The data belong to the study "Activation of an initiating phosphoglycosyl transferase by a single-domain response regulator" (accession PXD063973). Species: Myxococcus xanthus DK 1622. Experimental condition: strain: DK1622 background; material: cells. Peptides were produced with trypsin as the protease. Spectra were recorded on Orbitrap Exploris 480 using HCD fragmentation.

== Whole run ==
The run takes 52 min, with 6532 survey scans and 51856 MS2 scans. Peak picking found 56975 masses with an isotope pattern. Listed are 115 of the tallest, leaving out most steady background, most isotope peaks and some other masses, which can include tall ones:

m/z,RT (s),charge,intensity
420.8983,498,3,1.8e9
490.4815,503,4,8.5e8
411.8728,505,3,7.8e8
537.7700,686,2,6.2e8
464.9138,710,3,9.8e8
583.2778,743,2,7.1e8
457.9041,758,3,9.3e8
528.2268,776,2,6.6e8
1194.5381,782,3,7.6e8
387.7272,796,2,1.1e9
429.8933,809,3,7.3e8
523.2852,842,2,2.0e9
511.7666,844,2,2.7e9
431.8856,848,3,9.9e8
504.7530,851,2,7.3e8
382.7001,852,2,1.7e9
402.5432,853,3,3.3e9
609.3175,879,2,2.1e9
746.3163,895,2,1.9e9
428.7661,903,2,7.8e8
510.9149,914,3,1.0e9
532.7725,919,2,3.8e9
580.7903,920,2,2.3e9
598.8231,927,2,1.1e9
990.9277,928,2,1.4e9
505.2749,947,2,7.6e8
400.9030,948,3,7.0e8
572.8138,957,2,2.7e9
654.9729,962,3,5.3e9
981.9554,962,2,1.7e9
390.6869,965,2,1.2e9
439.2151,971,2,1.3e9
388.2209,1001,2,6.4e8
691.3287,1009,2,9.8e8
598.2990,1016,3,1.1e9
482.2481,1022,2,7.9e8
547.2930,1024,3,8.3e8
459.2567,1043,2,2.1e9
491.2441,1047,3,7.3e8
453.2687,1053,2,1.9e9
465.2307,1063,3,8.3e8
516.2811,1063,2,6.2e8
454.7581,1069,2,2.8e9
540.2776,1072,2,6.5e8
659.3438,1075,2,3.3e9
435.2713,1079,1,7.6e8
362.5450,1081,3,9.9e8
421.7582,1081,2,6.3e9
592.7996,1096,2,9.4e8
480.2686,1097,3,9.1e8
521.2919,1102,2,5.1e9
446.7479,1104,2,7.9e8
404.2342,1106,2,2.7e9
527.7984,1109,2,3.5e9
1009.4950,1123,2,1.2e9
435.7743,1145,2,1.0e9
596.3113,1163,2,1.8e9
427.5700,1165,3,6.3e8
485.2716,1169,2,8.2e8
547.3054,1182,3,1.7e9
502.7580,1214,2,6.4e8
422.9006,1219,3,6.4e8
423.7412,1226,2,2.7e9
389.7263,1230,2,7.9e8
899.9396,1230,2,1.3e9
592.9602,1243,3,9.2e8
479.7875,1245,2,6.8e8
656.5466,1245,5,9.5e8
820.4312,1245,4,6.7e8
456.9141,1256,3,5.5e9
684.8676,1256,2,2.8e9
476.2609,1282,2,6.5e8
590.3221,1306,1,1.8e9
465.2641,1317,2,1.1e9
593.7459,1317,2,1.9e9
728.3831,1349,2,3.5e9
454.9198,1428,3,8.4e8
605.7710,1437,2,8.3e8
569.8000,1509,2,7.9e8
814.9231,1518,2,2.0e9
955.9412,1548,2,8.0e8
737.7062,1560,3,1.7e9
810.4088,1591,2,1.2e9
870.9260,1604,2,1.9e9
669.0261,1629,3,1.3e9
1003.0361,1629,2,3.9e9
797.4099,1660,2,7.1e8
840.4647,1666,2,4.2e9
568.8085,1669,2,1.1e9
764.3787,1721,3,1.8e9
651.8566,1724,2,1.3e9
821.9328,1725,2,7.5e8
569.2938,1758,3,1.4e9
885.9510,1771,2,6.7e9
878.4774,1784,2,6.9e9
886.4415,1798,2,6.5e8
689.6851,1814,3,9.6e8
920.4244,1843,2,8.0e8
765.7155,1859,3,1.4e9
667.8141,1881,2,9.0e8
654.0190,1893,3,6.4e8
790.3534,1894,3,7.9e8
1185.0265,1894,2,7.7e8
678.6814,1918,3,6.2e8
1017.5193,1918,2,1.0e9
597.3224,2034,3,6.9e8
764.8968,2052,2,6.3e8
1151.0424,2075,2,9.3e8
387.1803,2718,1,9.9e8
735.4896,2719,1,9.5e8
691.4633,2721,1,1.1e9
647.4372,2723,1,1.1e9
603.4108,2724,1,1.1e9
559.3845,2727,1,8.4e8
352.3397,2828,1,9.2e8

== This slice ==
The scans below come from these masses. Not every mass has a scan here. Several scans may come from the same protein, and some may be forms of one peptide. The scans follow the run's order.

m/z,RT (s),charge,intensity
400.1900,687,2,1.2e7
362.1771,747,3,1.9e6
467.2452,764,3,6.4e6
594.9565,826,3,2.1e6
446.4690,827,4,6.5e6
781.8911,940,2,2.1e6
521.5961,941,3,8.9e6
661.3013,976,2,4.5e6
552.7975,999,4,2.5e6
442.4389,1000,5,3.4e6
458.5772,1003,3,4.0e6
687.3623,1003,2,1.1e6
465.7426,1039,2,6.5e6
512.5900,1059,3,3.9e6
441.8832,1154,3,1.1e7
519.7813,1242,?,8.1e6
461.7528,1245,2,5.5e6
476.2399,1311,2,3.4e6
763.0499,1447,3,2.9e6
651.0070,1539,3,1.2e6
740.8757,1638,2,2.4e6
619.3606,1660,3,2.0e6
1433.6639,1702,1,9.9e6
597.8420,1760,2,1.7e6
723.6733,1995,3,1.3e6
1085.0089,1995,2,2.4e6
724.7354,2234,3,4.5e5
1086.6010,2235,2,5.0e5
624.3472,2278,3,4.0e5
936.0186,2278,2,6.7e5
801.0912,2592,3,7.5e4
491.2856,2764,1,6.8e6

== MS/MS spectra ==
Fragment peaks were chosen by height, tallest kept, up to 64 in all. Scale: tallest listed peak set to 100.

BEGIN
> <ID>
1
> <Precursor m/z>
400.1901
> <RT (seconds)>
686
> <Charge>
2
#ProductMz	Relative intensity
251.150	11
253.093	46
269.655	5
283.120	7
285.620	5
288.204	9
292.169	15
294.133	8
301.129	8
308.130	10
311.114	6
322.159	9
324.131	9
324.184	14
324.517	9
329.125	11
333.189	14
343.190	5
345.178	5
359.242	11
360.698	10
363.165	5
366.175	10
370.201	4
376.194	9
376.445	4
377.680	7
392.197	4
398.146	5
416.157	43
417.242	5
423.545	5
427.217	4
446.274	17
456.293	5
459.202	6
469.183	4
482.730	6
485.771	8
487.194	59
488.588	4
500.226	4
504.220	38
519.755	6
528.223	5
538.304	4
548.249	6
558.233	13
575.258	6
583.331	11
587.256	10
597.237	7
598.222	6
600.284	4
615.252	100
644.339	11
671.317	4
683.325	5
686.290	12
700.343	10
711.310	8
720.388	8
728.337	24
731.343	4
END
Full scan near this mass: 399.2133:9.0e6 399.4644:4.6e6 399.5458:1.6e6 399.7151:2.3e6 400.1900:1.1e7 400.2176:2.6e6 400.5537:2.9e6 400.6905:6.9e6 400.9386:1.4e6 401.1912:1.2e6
Peaks accounted for: 308.130 = y5++; 363.165 = y3+; 366.175 = int IDH; 500.226 = y4+; 597.237 = y5-H2O+; 615.252 = y5+; 728.337 = y6+
Proposed sequence: AIDHWSA
Conf.: strong, 95%
Source protein: Cytochrome c7-like domain-containing protein (MXAN_3023, Q1D7Z1)

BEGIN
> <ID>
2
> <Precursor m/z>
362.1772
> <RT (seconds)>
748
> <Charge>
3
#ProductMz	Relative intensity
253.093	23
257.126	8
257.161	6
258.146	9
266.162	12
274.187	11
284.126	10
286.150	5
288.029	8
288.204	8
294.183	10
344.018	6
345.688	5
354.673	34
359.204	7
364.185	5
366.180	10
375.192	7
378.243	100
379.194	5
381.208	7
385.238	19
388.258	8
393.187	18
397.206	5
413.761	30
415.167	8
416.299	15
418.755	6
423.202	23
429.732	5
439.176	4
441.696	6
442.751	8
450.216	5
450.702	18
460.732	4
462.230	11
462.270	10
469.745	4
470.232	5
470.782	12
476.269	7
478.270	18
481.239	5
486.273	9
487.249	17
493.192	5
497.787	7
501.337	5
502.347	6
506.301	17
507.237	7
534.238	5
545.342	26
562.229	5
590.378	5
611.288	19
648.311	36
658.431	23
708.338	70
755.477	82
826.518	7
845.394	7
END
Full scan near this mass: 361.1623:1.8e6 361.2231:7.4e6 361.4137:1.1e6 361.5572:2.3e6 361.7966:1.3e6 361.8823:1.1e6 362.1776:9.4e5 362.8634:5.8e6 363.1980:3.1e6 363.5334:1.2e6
Peaks accounted for: 286.150 = y2-H2O+; 375.192 = y3+; 393.187 = y6++; 441.696 = y7-H2O++; 450.702 = y7++; 462.230 = y4+; 507.237 = y8++; 648.311 = y5+
Proposed sequence: AIDHWSAER
Conf.: strong, 90%
Source protein: Cytochrome c7-like domain-containing protein (MXAN_3023, Q1D7Z1)

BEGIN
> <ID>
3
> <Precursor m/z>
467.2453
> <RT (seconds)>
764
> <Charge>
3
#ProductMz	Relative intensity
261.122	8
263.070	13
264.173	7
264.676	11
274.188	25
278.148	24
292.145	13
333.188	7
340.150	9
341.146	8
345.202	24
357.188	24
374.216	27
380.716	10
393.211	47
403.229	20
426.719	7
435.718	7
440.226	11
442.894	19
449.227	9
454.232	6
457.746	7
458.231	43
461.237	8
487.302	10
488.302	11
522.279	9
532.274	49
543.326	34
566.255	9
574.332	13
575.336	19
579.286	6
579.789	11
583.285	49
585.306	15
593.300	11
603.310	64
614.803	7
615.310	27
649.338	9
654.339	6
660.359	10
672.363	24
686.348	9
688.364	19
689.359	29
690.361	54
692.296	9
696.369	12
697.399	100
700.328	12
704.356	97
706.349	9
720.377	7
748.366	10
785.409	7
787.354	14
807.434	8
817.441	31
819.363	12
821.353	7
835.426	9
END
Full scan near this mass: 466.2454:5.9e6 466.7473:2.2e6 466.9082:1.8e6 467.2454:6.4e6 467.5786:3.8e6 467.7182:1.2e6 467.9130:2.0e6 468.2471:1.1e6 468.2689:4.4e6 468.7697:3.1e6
Peaks accounted for: 274.188 = y2+; 292.145 = b5++; 341.146 = int NPE; 357.188 = b3+; 403.229 = y3+; 454.232 = int NPEI; 461.237 = precursor-H2O+++; 522.279 = y9++; 532.274 = y4+; 566.255 = b5-NH3+; 579.286 = y10++; 583.285 = b5+; 585.306 = y5-H2O+; 603.310 = y5+; 686.348 = y6-H2O+; 696.369 = b6+; 704.356 = y6+; 817.441 = y7+
Proposed sequence: NKNPEITAEEVR
Conf.: very strong, 99%
Source protein: Uncharacterized protein (MXAN_6698, Q1CXQ8)

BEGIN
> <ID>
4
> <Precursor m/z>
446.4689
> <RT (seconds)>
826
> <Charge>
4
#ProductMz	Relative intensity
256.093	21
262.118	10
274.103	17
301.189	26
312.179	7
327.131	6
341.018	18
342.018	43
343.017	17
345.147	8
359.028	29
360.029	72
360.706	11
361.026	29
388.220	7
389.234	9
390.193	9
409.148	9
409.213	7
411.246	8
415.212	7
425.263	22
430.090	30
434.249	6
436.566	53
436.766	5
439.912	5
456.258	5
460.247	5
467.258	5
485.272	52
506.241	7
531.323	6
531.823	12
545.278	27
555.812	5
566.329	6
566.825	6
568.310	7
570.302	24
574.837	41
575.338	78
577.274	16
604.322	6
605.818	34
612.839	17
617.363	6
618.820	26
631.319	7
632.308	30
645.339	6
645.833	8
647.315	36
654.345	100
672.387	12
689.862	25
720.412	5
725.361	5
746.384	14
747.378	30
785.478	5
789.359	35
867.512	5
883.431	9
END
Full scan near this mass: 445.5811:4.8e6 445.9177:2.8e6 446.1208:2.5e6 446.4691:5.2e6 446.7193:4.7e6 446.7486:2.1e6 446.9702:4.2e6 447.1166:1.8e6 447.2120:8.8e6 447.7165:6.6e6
Peaks accounted for: 256.093 = int GTD-H2O; 274.103 = int GTD; 425.263 = y3+; 436.566 = y11+++; 460.247 = y12+++; 570.302 = y9++; 605.818 = y10++; 645.339 = y11-H2O++; 645.833 = y11-NH3++; 654.345 = y11++; 689.862 = y12++; 747.378 = y13++
Proposed sequence: MGTDAPASNRIEDHIR
Conf.: strong, 90%
Source protein: Uncharacterized protein (MXAN_6698, Q1CXQ8)
Probable second peptide in the scan: NFM[Oxidation]PSPGK/2 at m/z 447.21, with 262.118 = b2+; 301.189 = y3+; 388.220 = y4+; 485.272 = y5+; 632.308 = y6+

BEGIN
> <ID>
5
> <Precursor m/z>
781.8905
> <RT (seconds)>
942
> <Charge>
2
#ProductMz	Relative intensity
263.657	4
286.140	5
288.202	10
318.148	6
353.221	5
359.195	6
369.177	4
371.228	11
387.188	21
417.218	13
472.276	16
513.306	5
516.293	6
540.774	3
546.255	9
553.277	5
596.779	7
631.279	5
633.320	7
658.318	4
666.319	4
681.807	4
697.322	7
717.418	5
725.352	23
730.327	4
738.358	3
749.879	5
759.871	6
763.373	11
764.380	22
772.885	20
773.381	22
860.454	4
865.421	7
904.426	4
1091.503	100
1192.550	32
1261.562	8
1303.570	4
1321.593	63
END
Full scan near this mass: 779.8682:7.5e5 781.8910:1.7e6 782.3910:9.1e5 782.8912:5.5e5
Peaks accounted for: 288.202 = y2+; 353.221 = b3-H2O+; 359.195 = int KET; 371.228 = b3+; 472.276 = b4+; 546.255 = y9++; 596.779 = y10++; 633.320 = y5+; 725.352 = y12++; 772.885 = precursor-H2O++; 773.381 = precursor-NH3++; 1091.503 = y9+; 1192.550 = y10+; 1321.593 = y11+
Proposed sequence: LKETPEMTSEELR
Conf.: very strong, 99%
Source protein: Uncharacterized protein (MXAN_6698, Q1CXQ8)

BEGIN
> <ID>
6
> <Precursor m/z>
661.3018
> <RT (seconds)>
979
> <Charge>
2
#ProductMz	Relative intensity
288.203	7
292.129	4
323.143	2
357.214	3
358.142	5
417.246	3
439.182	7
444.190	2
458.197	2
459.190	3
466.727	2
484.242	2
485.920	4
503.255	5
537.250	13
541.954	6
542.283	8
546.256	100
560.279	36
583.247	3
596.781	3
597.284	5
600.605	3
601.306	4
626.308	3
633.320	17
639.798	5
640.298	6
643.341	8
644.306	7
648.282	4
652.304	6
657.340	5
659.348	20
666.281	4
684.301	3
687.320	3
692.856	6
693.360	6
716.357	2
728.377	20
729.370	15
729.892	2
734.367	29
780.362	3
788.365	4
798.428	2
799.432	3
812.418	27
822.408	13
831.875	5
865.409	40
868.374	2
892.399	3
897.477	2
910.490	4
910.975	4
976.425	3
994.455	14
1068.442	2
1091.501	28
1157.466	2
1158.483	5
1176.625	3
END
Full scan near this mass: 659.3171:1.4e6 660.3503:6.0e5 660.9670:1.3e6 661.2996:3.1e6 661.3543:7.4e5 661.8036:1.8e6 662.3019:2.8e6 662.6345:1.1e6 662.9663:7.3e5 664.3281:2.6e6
Compared with scan 5, this peptide measures about 241.18 Da lighter. Recurring here: that scan's y2+, y5+, y9+, y9++ and y10++.
Peaks accounted for: 288.203 = y2+; 358.142 = int PEM; 417.246 = y3+; 439.182 = b4-H2O+; 459.190 = int TPEM; 537.250 = y9-H2O++; 546.256 = y9++; 596.781 = y10++; 633.320 = y5+; 716.357 = y6-H2O+; 734.367 = y6+; 865.409 = y7+; 994.455 = y8+; 1091.501 = y9+
Proposed sequence: ETPEMTSEELR
Conf.: very strong, 99%
Source protein: Uncharacterized protein (MXAN_6698, Q1CXQ8)

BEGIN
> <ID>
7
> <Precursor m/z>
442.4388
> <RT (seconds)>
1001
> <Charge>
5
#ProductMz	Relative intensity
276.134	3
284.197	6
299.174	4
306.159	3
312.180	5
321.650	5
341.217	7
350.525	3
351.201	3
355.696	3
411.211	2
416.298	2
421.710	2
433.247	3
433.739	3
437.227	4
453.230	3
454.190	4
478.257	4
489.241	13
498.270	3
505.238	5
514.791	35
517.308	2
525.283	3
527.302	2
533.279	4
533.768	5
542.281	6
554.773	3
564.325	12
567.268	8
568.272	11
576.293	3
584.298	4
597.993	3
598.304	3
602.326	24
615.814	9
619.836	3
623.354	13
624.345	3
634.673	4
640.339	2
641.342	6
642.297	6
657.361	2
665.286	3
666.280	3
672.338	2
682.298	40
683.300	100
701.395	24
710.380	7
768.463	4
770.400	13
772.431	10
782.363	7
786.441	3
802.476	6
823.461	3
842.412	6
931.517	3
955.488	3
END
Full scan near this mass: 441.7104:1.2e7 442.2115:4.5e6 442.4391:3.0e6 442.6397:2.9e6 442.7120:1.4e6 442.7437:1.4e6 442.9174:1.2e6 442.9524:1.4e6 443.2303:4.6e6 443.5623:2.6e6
Peaks accounted for: 312.180 = y5++; 350.525 = y9+++; 355.696 = y6++; 525.283 = y9++; 619.836 = b11-H2O++; 623.354 = y5+; 640.339 = y16+++; 710.380 = y6+; 823.461 = y7+
Proposed sequence: AFAQEQLKKDPEISPEHLK
Conf.: strong, 90%
Source protein: Uncharacterized protein (MXAN_6698, Q1CXQ8)
Probable second peptide in the scan: PFQITVHSQDR/3 at m/z 443.23, with 505.238 = y4+; 642.297 = y5+; 842.412 = y7+; 955.488 = y8+

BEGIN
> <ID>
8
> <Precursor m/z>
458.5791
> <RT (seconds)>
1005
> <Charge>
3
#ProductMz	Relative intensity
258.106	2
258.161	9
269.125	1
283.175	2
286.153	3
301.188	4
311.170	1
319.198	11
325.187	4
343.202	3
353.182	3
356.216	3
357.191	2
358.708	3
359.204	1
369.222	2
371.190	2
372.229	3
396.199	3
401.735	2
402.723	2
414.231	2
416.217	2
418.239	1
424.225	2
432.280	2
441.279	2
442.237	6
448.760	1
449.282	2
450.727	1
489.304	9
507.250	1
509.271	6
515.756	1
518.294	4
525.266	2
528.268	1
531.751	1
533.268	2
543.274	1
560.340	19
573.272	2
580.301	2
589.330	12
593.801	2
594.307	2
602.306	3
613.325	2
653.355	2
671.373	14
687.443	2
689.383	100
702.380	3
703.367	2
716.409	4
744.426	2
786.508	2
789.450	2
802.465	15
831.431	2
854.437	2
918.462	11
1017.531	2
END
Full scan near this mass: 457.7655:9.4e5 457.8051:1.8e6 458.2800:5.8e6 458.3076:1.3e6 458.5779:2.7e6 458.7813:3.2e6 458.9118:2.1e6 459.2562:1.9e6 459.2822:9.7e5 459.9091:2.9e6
Peaks accounted for: 357.191 = b3+; 358.708 = y6++; 416.217 = y7++; 450.727 = y8-H2O++; 509.271 = y9++; 593.801 = y10-NH3++; 594.307 = y10-NH3++ 13C; 602.306 = y10++; 716.409 = y6+; 831.431 = y7+; 918.462 = y8+; 1017.531 = y9+
Proposed sequence: AVWVSDGENLKR
Conf.: strong, 90%
Source protein: MYXO-CTERM domain-containing protein (MXAN_5453, Q1D177)
Probable second peptide in the scan: LIEAGIATK/2 at m/z 458.28, with 319.198 = y3+; 356.216 = b3+; 432.280 = y4+; 489.304 = y5+; 560.340 = y6+; 689.383 = y7+; 802.465 = y8+

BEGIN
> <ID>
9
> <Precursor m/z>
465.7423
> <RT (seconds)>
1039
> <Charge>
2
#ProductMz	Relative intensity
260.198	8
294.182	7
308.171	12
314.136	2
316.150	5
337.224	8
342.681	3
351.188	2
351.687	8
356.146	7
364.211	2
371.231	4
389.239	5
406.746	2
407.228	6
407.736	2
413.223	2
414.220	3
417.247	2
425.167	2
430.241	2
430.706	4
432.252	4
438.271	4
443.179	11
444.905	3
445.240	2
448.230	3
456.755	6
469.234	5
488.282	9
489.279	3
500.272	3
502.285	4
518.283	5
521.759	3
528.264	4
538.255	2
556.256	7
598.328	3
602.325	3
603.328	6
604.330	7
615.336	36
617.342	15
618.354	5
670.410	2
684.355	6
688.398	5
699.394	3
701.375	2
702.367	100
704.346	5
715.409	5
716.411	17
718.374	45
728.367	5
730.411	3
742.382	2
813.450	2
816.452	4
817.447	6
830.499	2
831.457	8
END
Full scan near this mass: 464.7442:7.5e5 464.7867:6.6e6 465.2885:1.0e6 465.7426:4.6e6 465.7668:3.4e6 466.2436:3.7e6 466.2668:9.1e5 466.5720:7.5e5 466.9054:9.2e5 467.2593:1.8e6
Peaks accounted for: 260.198 = y2+; 308.171 = y5++; 314.136 = int SPE; 316.150 = b3+; 342.681 = y6-H2O++; 351.687 = y6++; 356.146 = int PEE; 371.231 = y3-H2O+; 389.239 = y3+; 443.179 = int SPEE; 500.272 = y4-H2O+; 518.283 = y4+; 615.336 = y5+; 684.355 = y6-H2O+; 702.367 = y6+
Proposed sequence: DISPEELK
Conf.: very strong, 99%
Source protein: Uncharacterized protein (MXAN_6698, Q1CXQ8)
Probable second peptide in the scan: VLTEALER/2 at m/z 465.77, with 417.247 = y3+; 488.282 = y4+; 718.374 = y6+; 831.457 = y7+

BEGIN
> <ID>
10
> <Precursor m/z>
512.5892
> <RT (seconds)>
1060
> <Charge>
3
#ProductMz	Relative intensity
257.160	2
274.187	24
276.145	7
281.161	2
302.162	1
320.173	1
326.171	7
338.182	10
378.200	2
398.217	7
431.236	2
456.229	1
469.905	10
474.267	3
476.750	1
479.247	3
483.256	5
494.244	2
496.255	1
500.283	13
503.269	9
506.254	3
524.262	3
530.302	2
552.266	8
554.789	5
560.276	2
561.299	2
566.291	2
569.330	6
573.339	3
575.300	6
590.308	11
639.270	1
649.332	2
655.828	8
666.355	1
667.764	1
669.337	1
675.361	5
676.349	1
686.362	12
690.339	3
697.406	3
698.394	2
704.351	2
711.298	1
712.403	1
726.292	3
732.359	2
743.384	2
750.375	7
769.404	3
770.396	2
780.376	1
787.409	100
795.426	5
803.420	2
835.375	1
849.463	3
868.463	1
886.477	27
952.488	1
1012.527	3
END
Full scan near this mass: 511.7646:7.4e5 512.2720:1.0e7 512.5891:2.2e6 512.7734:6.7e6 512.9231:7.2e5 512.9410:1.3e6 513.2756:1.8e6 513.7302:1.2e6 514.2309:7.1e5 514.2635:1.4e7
Peaks accounted for: -
Proposed sequence: unassigned
Some peaks fit a peptide that may have been co-isolated: HVTWPEVR/2 at m/z 512.27, with 274.187 = y2+; 338.182 = b3+; 500.283 = y4+; 524.262 = b4+; 686.362 = y5+; 787.409 = y6+; 886.477 = y7+

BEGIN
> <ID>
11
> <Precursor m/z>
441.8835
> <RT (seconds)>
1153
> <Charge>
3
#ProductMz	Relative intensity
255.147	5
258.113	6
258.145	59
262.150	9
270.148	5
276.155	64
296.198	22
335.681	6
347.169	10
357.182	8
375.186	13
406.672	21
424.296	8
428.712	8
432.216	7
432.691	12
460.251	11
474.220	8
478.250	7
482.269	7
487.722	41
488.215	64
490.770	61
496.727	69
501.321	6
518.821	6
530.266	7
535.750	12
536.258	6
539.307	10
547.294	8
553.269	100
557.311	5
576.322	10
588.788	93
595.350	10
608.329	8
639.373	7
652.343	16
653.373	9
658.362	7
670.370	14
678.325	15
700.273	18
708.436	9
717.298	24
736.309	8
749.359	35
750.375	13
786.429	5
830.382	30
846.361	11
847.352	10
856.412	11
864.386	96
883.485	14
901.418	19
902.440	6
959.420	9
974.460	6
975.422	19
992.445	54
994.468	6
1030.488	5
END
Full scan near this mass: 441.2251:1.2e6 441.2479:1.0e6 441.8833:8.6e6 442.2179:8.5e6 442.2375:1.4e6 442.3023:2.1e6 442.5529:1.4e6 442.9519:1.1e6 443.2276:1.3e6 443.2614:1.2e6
Peaks accounted for: 258.145 = y2-H2O+; 276.155 = y2+; 375.186 = y6++; 460.251 = b4+; 487.722 = y8-H2O++; 488.215 = y8-NH3++; 496.727 = y8++; 553.269 = y9++; 588.788 = y10++; 678.325 = y5+; 749.359 = y6+; 847.352 = y7-NH3+; 864.386 = y7+; 975.422 = y8-NH3+; 992.445 = y8+; 1030.488 = b9-H2O+
Proposed sequence: FAIQDAMRDEK
Conf.: very strong, 99%
Source protein: Uncharacterized protein (MXAN_6698, Q1CXQ8)

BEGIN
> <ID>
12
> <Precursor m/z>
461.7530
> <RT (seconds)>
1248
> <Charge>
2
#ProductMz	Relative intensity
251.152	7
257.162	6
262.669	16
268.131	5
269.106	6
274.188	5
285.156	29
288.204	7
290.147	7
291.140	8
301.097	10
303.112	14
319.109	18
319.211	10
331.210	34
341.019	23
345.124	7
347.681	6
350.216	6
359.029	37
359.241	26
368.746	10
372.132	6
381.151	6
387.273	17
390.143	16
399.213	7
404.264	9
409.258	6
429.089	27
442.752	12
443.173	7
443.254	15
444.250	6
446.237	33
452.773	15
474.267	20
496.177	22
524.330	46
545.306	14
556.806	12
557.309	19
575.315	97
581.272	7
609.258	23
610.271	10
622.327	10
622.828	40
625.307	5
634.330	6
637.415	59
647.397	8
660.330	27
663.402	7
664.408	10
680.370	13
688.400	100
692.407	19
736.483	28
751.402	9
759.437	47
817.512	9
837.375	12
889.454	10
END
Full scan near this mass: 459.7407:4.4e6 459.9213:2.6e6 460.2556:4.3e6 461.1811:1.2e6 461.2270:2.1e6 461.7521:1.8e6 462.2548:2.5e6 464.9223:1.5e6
Peaks accounted for: 288.204 = y2+; 359.241 = y3+; 474.267 = y4+; 557.309 = y5-H2O+; 575.315 = y5+; 688.400 = y6+; 759.437 = y7+
Proposed sequence: YAITDAIR
Conf.: very strong, 99%
Source protein: Uncharacterized protein (MXAN_6698, Q1CXQ8)
Probable second peptide in the scan: DAGHDIIDVDGVR/3 at m/z 461.23, with 274.188 = y2+; 331.210 = y3+; 381.151 = b4+; 446.237 = y4+; 496.177 = b5+; 545.306 = y5+; 660.330 = y6+; 837.375 = b8+

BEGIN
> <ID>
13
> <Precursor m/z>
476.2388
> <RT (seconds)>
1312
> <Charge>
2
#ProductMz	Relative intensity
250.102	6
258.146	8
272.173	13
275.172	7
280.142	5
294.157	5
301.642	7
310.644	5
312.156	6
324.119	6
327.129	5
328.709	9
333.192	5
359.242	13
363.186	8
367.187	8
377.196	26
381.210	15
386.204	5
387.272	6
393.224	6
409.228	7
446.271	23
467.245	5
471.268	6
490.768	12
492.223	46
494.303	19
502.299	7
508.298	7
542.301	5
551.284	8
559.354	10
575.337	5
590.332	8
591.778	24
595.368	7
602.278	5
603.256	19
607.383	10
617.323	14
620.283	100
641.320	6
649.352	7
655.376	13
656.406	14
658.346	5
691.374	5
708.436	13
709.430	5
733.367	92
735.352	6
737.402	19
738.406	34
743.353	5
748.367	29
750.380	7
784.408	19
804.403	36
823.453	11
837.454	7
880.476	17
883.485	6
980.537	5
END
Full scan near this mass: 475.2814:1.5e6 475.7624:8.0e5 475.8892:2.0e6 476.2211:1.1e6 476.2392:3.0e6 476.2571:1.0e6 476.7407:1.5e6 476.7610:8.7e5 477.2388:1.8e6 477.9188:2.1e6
Relative to scan 11, the neutral mass is about 372.17 Da lighter. Shifted by that mass, divided by the ion's charge: that scan's y6+ to 377.196 (y3+ here), y7+ to 492.223 (y4+ here), y8+ to 620.283 (y5+ here), y8++ to 310.644 (y5++ here), y9++ to 367.187 (y6++ here).
Peaks accounted for: 301.642 = y5-H2O++; 310.644 = y5++; 367.187 = y6++; 377.196 = y3+; 492.223 = y4+; 602.278 = y5-H2O+; 603.256 = y5-NH3+; 620.283 = y5+; 733.367 = y6+; 804.403 = y7+
Proposed sequence: FAIQDAMR
Conf.: very strong, 99%
Source protein: Uncharacterized protein (MXAN_6698, Q1CXQ8)
Probable second peptide in the scan: AMMDDVLR/2 at m/z 475.73, with 387.272 = y3+; 502.299 = y4+; 617.323 = y5+; 748.367 = y6+

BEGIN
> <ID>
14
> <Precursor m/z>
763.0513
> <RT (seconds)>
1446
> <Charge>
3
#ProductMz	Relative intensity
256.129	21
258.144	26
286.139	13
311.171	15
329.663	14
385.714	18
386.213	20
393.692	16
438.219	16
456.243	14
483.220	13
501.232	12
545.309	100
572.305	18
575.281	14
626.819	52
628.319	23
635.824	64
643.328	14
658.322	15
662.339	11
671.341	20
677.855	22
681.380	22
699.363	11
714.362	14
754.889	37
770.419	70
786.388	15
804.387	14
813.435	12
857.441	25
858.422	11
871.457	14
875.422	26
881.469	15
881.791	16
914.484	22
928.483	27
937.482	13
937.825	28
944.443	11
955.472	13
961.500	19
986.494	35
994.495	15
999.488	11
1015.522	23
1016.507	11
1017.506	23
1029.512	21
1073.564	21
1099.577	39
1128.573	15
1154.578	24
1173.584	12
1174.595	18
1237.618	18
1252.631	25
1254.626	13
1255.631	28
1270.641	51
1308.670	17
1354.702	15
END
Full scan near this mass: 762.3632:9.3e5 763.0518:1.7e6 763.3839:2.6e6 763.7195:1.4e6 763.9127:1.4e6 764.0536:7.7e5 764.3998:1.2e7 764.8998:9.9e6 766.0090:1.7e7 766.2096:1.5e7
Peaks accounted for: 256.129 = int PAS; 311.171 = b4+; 385.714 = y7++; 501.232 = int PGTSGT; 545.309 = y5+; 575.281 = int PASTFA; 626.819 = y13-H2O++; 628.319 = b7-H2O+; 635.824 = y13++; 662.339 = y14-H2O++; 671.341 = y14++; 770.419 = y7+; 871.457 = y8+; 928.483 = y9+; 999.488 = b11-H2O+; 1015.522 = y10+; 1017.506 = b11+; 1173.584 = y12+; 1252.631 = y13-H2O+; 1254.626 = b14-H2O+; 1270.641 = y13+
Proposed sequence: AAPASTFATQAPGTSGTPQPPFGK
Conf.: strong, 90%
Source protein: Uncharacterized protein (MXAN_6698, Q1CXQ8)

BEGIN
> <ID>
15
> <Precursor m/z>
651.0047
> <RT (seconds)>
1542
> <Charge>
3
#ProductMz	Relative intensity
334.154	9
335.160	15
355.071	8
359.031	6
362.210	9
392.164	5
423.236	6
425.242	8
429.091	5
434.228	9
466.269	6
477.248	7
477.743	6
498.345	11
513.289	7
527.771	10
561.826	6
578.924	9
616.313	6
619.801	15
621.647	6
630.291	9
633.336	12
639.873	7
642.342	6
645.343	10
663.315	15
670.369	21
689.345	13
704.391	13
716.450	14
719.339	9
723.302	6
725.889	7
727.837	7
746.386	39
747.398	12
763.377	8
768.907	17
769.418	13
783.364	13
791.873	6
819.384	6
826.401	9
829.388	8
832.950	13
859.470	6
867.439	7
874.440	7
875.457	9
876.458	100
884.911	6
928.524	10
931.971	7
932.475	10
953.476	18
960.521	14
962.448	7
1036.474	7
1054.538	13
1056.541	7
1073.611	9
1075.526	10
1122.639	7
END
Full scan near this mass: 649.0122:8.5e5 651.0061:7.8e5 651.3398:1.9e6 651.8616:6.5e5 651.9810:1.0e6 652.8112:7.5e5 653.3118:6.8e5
Peaks accounted for: 498.345 = y4+; 513.289 = y9++; 561.826 = y10++; 639.873 = y11++; 645.343 = precursor-NH3+++; 704.391 = y12++; 716.450 = y6+; 768.907 = y13++; 829.388 = b7+; 832.950 = y14++; 867.439 = y15-H2O++; 876.458 = y15++; 928.524 = y8+; 931.971 = y16-NH3++; 932.475 = y16-NH3++ 13C; 1122.639 = y10+
Proposed sequence: AQSQEERPPPDFAPLLR
Conf.: very strong, 99%
Source protein: FrgA protein (frgA, Q1DD83)

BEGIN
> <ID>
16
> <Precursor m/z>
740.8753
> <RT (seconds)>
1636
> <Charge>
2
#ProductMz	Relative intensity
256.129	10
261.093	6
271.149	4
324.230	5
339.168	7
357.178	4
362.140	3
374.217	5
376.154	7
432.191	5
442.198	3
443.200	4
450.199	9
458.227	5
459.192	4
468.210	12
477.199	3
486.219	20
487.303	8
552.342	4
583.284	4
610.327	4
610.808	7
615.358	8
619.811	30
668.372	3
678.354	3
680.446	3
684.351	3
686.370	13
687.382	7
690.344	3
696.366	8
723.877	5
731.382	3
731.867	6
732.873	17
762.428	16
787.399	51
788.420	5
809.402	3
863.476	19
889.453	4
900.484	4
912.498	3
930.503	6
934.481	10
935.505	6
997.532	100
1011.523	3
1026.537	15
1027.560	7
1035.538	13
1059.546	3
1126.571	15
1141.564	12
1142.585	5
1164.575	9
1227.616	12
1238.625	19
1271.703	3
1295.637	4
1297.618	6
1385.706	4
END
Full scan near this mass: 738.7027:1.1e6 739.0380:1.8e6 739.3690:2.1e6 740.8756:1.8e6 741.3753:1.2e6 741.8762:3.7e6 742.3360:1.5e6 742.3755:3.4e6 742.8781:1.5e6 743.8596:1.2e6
Peaks accounted for: 374.217 = y3+; 376.154 = int PDY; 477.199 = int PDYT; 487.303 = y4+; 610.808 = y10-H2O++; 615.358 = y5+; 619.811 = y10++; 731.867 = precursor-H2O++; 762.428 = y6+; 863.476 = y7+; 1026.537 = y8+; 1141.564 = y9+; 1238.625 = y10+
Proposed sequence: ELPDYTFQLQAR
Conf.: very strong, 99%
Source protein: MYXO-CTERM domain-containing protein (MXAN_5453, Q1D177)

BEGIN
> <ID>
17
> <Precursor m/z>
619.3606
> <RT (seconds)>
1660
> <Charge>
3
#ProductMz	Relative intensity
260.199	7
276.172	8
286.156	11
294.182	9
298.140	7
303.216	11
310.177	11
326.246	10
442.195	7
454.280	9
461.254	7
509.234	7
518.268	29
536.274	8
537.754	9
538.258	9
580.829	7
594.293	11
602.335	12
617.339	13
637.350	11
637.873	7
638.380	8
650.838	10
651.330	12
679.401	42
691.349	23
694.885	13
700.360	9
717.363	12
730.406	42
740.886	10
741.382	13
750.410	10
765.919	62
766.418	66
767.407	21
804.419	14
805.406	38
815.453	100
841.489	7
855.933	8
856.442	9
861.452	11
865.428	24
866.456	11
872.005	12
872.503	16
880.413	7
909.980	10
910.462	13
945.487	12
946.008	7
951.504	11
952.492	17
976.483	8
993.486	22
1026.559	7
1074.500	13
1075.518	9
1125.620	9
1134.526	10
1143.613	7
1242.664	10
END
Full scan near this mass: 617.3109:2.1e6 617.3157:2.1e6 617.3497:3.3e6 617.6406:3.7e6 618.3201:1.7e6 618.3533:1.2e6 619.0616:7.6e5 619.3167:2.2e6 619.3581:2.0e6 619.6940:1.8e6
Peaks accounted for: -
Proposed sequence: unknown

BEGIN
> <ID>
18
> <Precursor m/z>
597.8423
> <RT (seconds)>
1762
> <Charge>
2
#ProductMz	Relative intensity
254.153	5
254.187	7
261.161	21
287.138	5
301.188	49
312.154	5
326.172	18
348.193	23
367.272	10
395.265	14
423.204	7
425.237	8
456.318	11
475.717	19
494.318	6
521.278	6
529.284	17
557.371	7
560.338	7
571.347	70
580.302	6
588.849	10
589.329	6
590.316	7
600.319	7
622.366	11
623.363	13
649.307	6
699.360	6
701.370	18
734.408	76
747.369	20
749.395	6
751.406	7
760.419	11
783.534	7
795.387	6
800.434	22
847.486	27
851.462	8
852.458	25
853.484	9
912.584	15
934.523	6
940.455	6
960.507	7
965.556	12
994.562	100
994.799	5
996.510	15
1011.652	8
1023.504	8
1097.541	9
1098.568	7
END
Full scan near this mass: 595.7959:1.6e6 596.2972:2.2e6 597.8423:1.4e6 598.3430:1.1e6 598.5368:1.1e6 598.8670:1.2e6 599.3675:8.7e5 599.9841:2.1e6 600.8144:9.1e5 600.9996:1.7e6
Peaks accounted for: 326.172 = int PVE; 348.193 = b3+; 521.278 = int FLYP; 571.347 = y5+; 589.329 = precursor-NH3++; 734.408 = y6+; 847.486 = y7+; 994.562 = y8+
Proposed sequence: TVFLYPVEVK
Conf.: strong, 90%
Source protein: FrgA protein (frgA, Q1DD83)

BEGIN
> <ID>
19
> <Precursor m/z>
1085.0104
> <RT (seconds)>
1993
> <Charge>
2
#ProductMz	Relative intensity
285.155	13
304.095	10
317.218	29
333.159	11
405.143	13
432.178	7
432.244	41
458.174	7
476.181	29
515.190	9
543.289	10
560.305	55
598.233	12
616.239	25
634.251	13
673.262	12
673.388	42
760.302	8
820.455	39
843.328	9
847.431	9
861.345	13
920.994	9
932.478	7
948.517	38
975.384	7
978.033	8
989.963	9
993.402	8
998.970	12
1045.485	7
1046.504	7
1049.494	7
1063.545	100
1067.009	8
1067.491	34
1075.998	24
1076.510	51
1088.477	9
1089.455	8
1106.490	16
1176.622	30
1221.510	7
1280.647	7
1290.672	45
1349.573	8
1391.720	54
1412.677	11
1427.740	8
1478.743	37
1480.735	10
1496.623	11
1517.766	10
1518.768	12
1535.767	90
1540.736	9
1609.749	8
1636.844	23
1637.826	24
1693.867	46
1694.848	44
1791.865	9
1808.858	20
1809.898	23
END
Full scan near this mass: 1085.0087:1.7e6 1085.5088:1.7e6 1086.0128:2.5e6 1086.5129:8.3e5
Peaks accounted for: 304.095 = int GMD; 317.218 = y3+; 405.143 = int TGMD; 432.244 = y4+; 458.174 = b5-H2O+; 476.181 = b5+; 515.190 = b6-H2O+; 560.305 = y5+; 616.239 = b7-H2O+; 634.251 = b7+; 673.262 = b8-H2O+; 673.388 = y6+; 760.302 = b9-H2O+; 820.455 = y7+; 847.431 = y16++; 861.345 = b10-H2O+; 948.517 = y8+; 975.384 = b11-H2O+; 989.963 = y19-H2O++; 993.402 = b11+; 998.970 = y19++; 1046.504 = y9-NH3+; 1049.494 = y20++; 1063.545 = y9+; 1075.998 = precursor-H2O++; 1076.510 = precursor-NH3++; 1088.477 = b12-H2O+; 1089.455 = b12-NH3+; 1106.490 = b12+; 1176.622 = y10+; 1221.510 = b13+; 1290.672 = y11+; 1349.573 = b14+; 1391.720 = y12+; 1478.743 = y13+; 1496.623 = b15+; 1517.766 = y14-H2O+; 1518.768 = y14-NH3+; 1535.767 = y14+; 1636.844 = y15+; 1693.867 = y16+; 1791.865 = y17-NH3+; 1808.858 = y17+
Proposed sequence: ATGMDGTGSTNIDQFIQDAVK
Conf.: very strong, 99%
Source protein: Uncharacterized protein (MXAN_6698, Q1CXQ8)

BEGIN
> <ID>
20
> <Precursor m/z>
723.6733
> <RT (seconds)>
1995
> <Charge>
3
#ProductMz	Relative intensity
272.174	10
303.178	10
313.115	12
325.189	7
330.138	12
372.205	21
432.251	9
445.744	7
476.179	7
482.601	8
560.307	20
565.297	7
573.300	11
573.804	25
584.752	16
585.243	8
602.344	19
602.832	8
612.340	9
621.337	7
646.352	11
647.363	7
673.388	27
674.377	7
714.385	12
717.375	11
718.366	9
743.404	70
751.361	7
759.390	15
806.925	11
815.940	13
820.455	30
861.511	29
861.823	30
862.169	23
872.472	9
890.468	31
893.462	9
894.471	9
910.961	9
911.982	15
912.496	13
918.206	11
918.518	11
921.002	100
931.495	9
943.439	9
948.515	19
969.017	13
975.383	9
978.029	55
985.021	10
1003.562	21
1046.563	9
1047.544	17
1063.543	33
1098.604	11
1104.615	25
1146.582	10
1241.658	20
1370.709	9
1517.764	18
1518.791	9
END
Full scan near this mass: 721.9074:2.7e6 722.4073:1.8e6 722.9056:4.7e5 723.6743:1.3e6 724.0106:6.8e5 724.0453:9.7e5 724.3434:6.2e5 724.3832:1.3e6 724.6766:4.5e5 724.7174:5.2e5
The same neutral mass as scan 19, at another charge and at about the same time. Recurring here: scan 19's b5+, y4+, y5+, y6+, y7+, y8+ and y9+.
Peaks accounted for: 432.251 = y4+; 476.179 = b5+; 560.307 = y5+; 673.388 = y6+; 759.390 = y14-H2O++; 820.455 = y7+; 931.495 = y8-NH3+; 948.515 = y8+; 975.383 = b11-H2O+; 1063.543 = y9+; 1517.764 = y14-H2O+
Proposed sequence: ATGMDGTGSTNIDQFIQDAVK
Conf.: strong, 90%
Source protein: Uncharacterized protein (MXAN_6698, Q1CXQ8)

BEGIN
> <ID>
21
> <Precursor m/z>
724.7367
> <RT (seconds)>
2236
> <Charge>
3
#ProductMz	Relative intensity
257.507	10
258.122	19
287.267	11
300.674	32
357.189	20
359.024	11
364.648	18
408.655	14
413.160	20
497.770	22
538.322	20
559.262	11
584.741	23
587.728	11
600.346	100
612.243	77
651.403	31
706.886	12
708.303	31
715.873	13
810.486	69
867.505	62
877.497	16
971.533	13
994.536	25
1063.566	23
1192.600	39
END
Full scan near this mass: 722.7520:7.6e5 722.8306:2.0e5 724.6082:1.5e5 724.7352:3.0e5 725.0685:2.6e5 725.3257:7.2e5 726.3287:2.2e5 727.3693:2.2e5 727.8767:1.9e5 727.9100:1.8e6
Peaks accounted for: 300.674 = y6++; 538.322 = b5+; 600.346 = y6+; 651.403 = b6+; 810.486 = y8+; 867.505 = y9+; 877.497 = b8+; 1063.566 = b10+; 1192.600 = b11+
Proposed sequence: LPVVELPEADELGPIPGALSR
Conf.: strong, 90%
Source protein: FrgA protein (frgA, Q1DD83)

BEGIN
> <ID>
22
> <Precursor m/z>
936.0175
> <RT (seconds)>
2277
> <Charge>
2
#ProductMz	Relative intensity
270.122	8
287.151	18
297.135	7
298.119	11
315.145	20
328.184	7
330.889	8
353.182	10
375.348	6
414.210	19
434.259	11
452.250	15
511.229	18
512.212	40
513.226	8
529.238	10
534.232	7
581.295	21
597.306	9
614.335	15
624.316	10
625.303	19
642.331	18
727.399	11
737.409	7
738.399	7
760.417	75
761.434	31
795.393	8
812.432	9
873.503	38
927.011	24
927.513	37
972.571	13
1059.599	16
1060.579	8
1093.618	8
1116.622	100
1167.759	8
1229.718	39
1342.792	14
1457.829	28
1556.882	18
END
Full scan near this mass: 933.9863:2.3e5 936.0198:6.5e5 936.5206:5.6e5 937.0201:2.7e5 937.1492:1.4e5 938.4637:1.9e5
Peaks accounted for: 287.151 = a2+; 297.135 = b2-H2O+; 298.119 = b2-NH3+; 315.145 = b2+; 328.184 = int VDL; 414.210 = b3+; 434.259 = y4+; 511.229 = b4-H2O+; 512.212 = b4-NH3+; 529.238 = b4+; 624.316 = b5-H2O+; 625.303 = b5-NH3+; 642.331 = b5+; 737.409 = b6-H2O+; 760.417 = y7+; 795.393 = b7-NH3+; 812.432 = b7+; 873.503 = y8+; 927.011 = precursor-H2O++; 927.513 = precursor-NH3++; 972.571 = y9+; 1059.599 = y10+; 1093.618 = b10-H2O+; 1116.622 = y11+; 1229.718 = y12+; 1342.792 = y13+; 1457.829 = y14+; 1556.882 = y15+
Proposed sequence: QWVDLLGSVLPTQSVTK
Conf.: very strong, 99%
Source protein: Uncharacterized protein (MXAN_6698, Q1CXQ8)

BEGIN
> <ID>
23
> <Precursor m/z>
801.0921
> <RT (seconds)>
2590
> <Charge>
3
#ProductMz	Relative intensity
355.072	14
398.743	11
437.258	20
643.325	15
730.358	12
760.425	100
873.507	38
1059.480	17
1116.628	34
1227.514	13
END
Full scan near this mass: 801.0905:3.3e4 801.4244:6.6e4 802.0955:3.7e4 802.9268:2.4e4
Compared with scan 22, this peptide measures about 530.23 Da heavier. Recurring here: scan 22's y7+, y8+ and y11+. Moved by the same mass: scan 22's b4+ to 1059.480 (b9+ here).
Peaks accounted for: 437.258 = y8++; 760.425 = y7+; 873.507 = y8+; 1059.480 = b9+; 1116.628 = y11+
Proposed sequence: DVSTQQWVDLLGSVLPTQSVTK
Conf.: weak, 60%
Source protein: Uncharacterized protein (MXAN_6698, Q1CXQ8), if the peptide is right

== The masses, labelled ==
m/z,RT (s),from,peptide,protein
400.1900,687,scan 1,AIDHWSA,Cytochrome c7-like domain-containing protein (Q1D7Z1)
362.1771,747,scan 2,AIDHWSAER,Cytochrome c7-like domain-containing protein (Q1D7Z1)
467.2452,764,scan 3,NKNPEITAEEVR,Uncharacterized protein (Q1CXQ8)
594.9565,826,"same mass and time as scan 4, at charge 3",MGTDAPASNRIEDHIR,Uncharacterized protein (Q1CXQ8)
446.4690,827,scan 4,MGTDAPASNRIEDHIR,Uncharacterized protein (Q1CXQ8)
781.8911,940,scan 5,LKETPEMTSEELR,Uncharacterized protein (Q1CXQ8)
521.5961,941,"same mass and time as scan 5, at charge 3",LKETPEMTSEELR,Uncharacterized protein (Q1CXQ8)
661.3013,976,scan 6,ETPEMTSEELR,Uncharacterized protein (Q1CXQ8)
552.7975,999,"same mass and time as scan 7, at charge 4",AFAQEQLKKDPEISPEHLK,Uncharacterized protein (Q1CXQ8)
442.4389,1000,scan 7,AFAQEQLKKDPEISPEHLK,Uncharacterized protein (Q1CXQ8)
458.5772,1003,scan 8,AVWVSDGENLKR,MYXO-CTERM domain-containing protein (Q1D177)
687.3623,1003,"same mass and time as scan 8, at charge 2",AVWVSDGENLKR,MYXO-CTERM domain-containing protein (Q1D177)
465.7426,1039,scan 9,DISPEELK,Uncharacterized protein (Q1CXQ8)
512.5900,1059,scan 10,unknown,-
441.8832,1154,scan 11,FAIQDAMRDEK,Uncharacterized protein (Q1CXQ8)
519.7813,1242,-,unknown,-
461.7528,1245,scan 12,YAITDAIR,Uncharacterized protein (Q1CXQ8)
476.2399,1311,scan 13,FAIQDAMR,Uncharacterized protein (Q1CXQ8)
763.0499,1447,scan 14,AAPASTFATQAPGTSGTPQPPFGK,Uncharacterized protein (Q1CXQ8)
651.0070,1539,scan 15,AQSQEERPPPDFAPLLR,frgA
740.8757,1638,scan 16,ELPDYTFQLQAR,MYXO-CTERM domain-containing protein (Q1D177)
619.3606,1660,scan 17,unknown,-
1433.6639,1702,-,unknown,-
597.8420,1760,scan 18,TVFLYPVEVK,frgA
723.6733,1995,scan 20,ATGMDGTGSTNIDQFIQDAVK,Uncharacterized protein (Q1CXQ8)
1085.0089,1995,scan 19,ATGMDGTGSTNIDQFIQDAVK,Uncharacterized protein (Q1CXQ8)
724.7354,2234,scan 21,LPVVELPEADELGPIPGALSR,frgA
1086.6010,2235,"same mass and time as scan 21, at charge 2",LPVVELPEADELGPIPGALSR,frgA
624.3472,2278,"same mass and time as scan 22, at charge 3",QWVDLLGSVLPTQSVTK,Uncharacterized protein (Q1CXQ8)
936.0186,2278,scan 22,QWVDLLGSVLPTQSVTK,Uncharacterized protein (Q1CXQ8)
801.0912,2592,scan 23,DVSTQQWVDLLGSVLPTQSVTK (uncertain),"Uncharacterized protein (Q1CXQ8), if the peptide is right"
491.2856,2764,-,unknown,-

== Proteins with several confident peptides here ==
- Scans 1 and 2: 2 peptides of Cytochrome c7-like domain-containing protein (MXAN_3023, Q1D7Z1). These scans cover residues 184-192 of its 203 residues.
- Scans 3, 4, 5, 6, 7, 9, 11, 12, 13, 14, 19, 20 and 22: 12 peptides of Uncharacterized protein (MXAN_6698, Q1CXQ8). These scans cover residues 30-70, 120-131, 257-283, 358-378, 412-446 and 483-495 of its 509 residues. Scan 23 may belong here too.
- Scans 8 and 16: 2 peptides of MYXO-CTERM domain-containing protein (MXAN_5453, Q1D177). These scans cover residues 83-94 and 412-423 of its 605 residues.
- Scans 15, 18 and 21: 3 peptides of FrgA protein (frgA, Q1DD83). These scans cover residues 536-545, 648-664 and 705-725 of its 942 residues.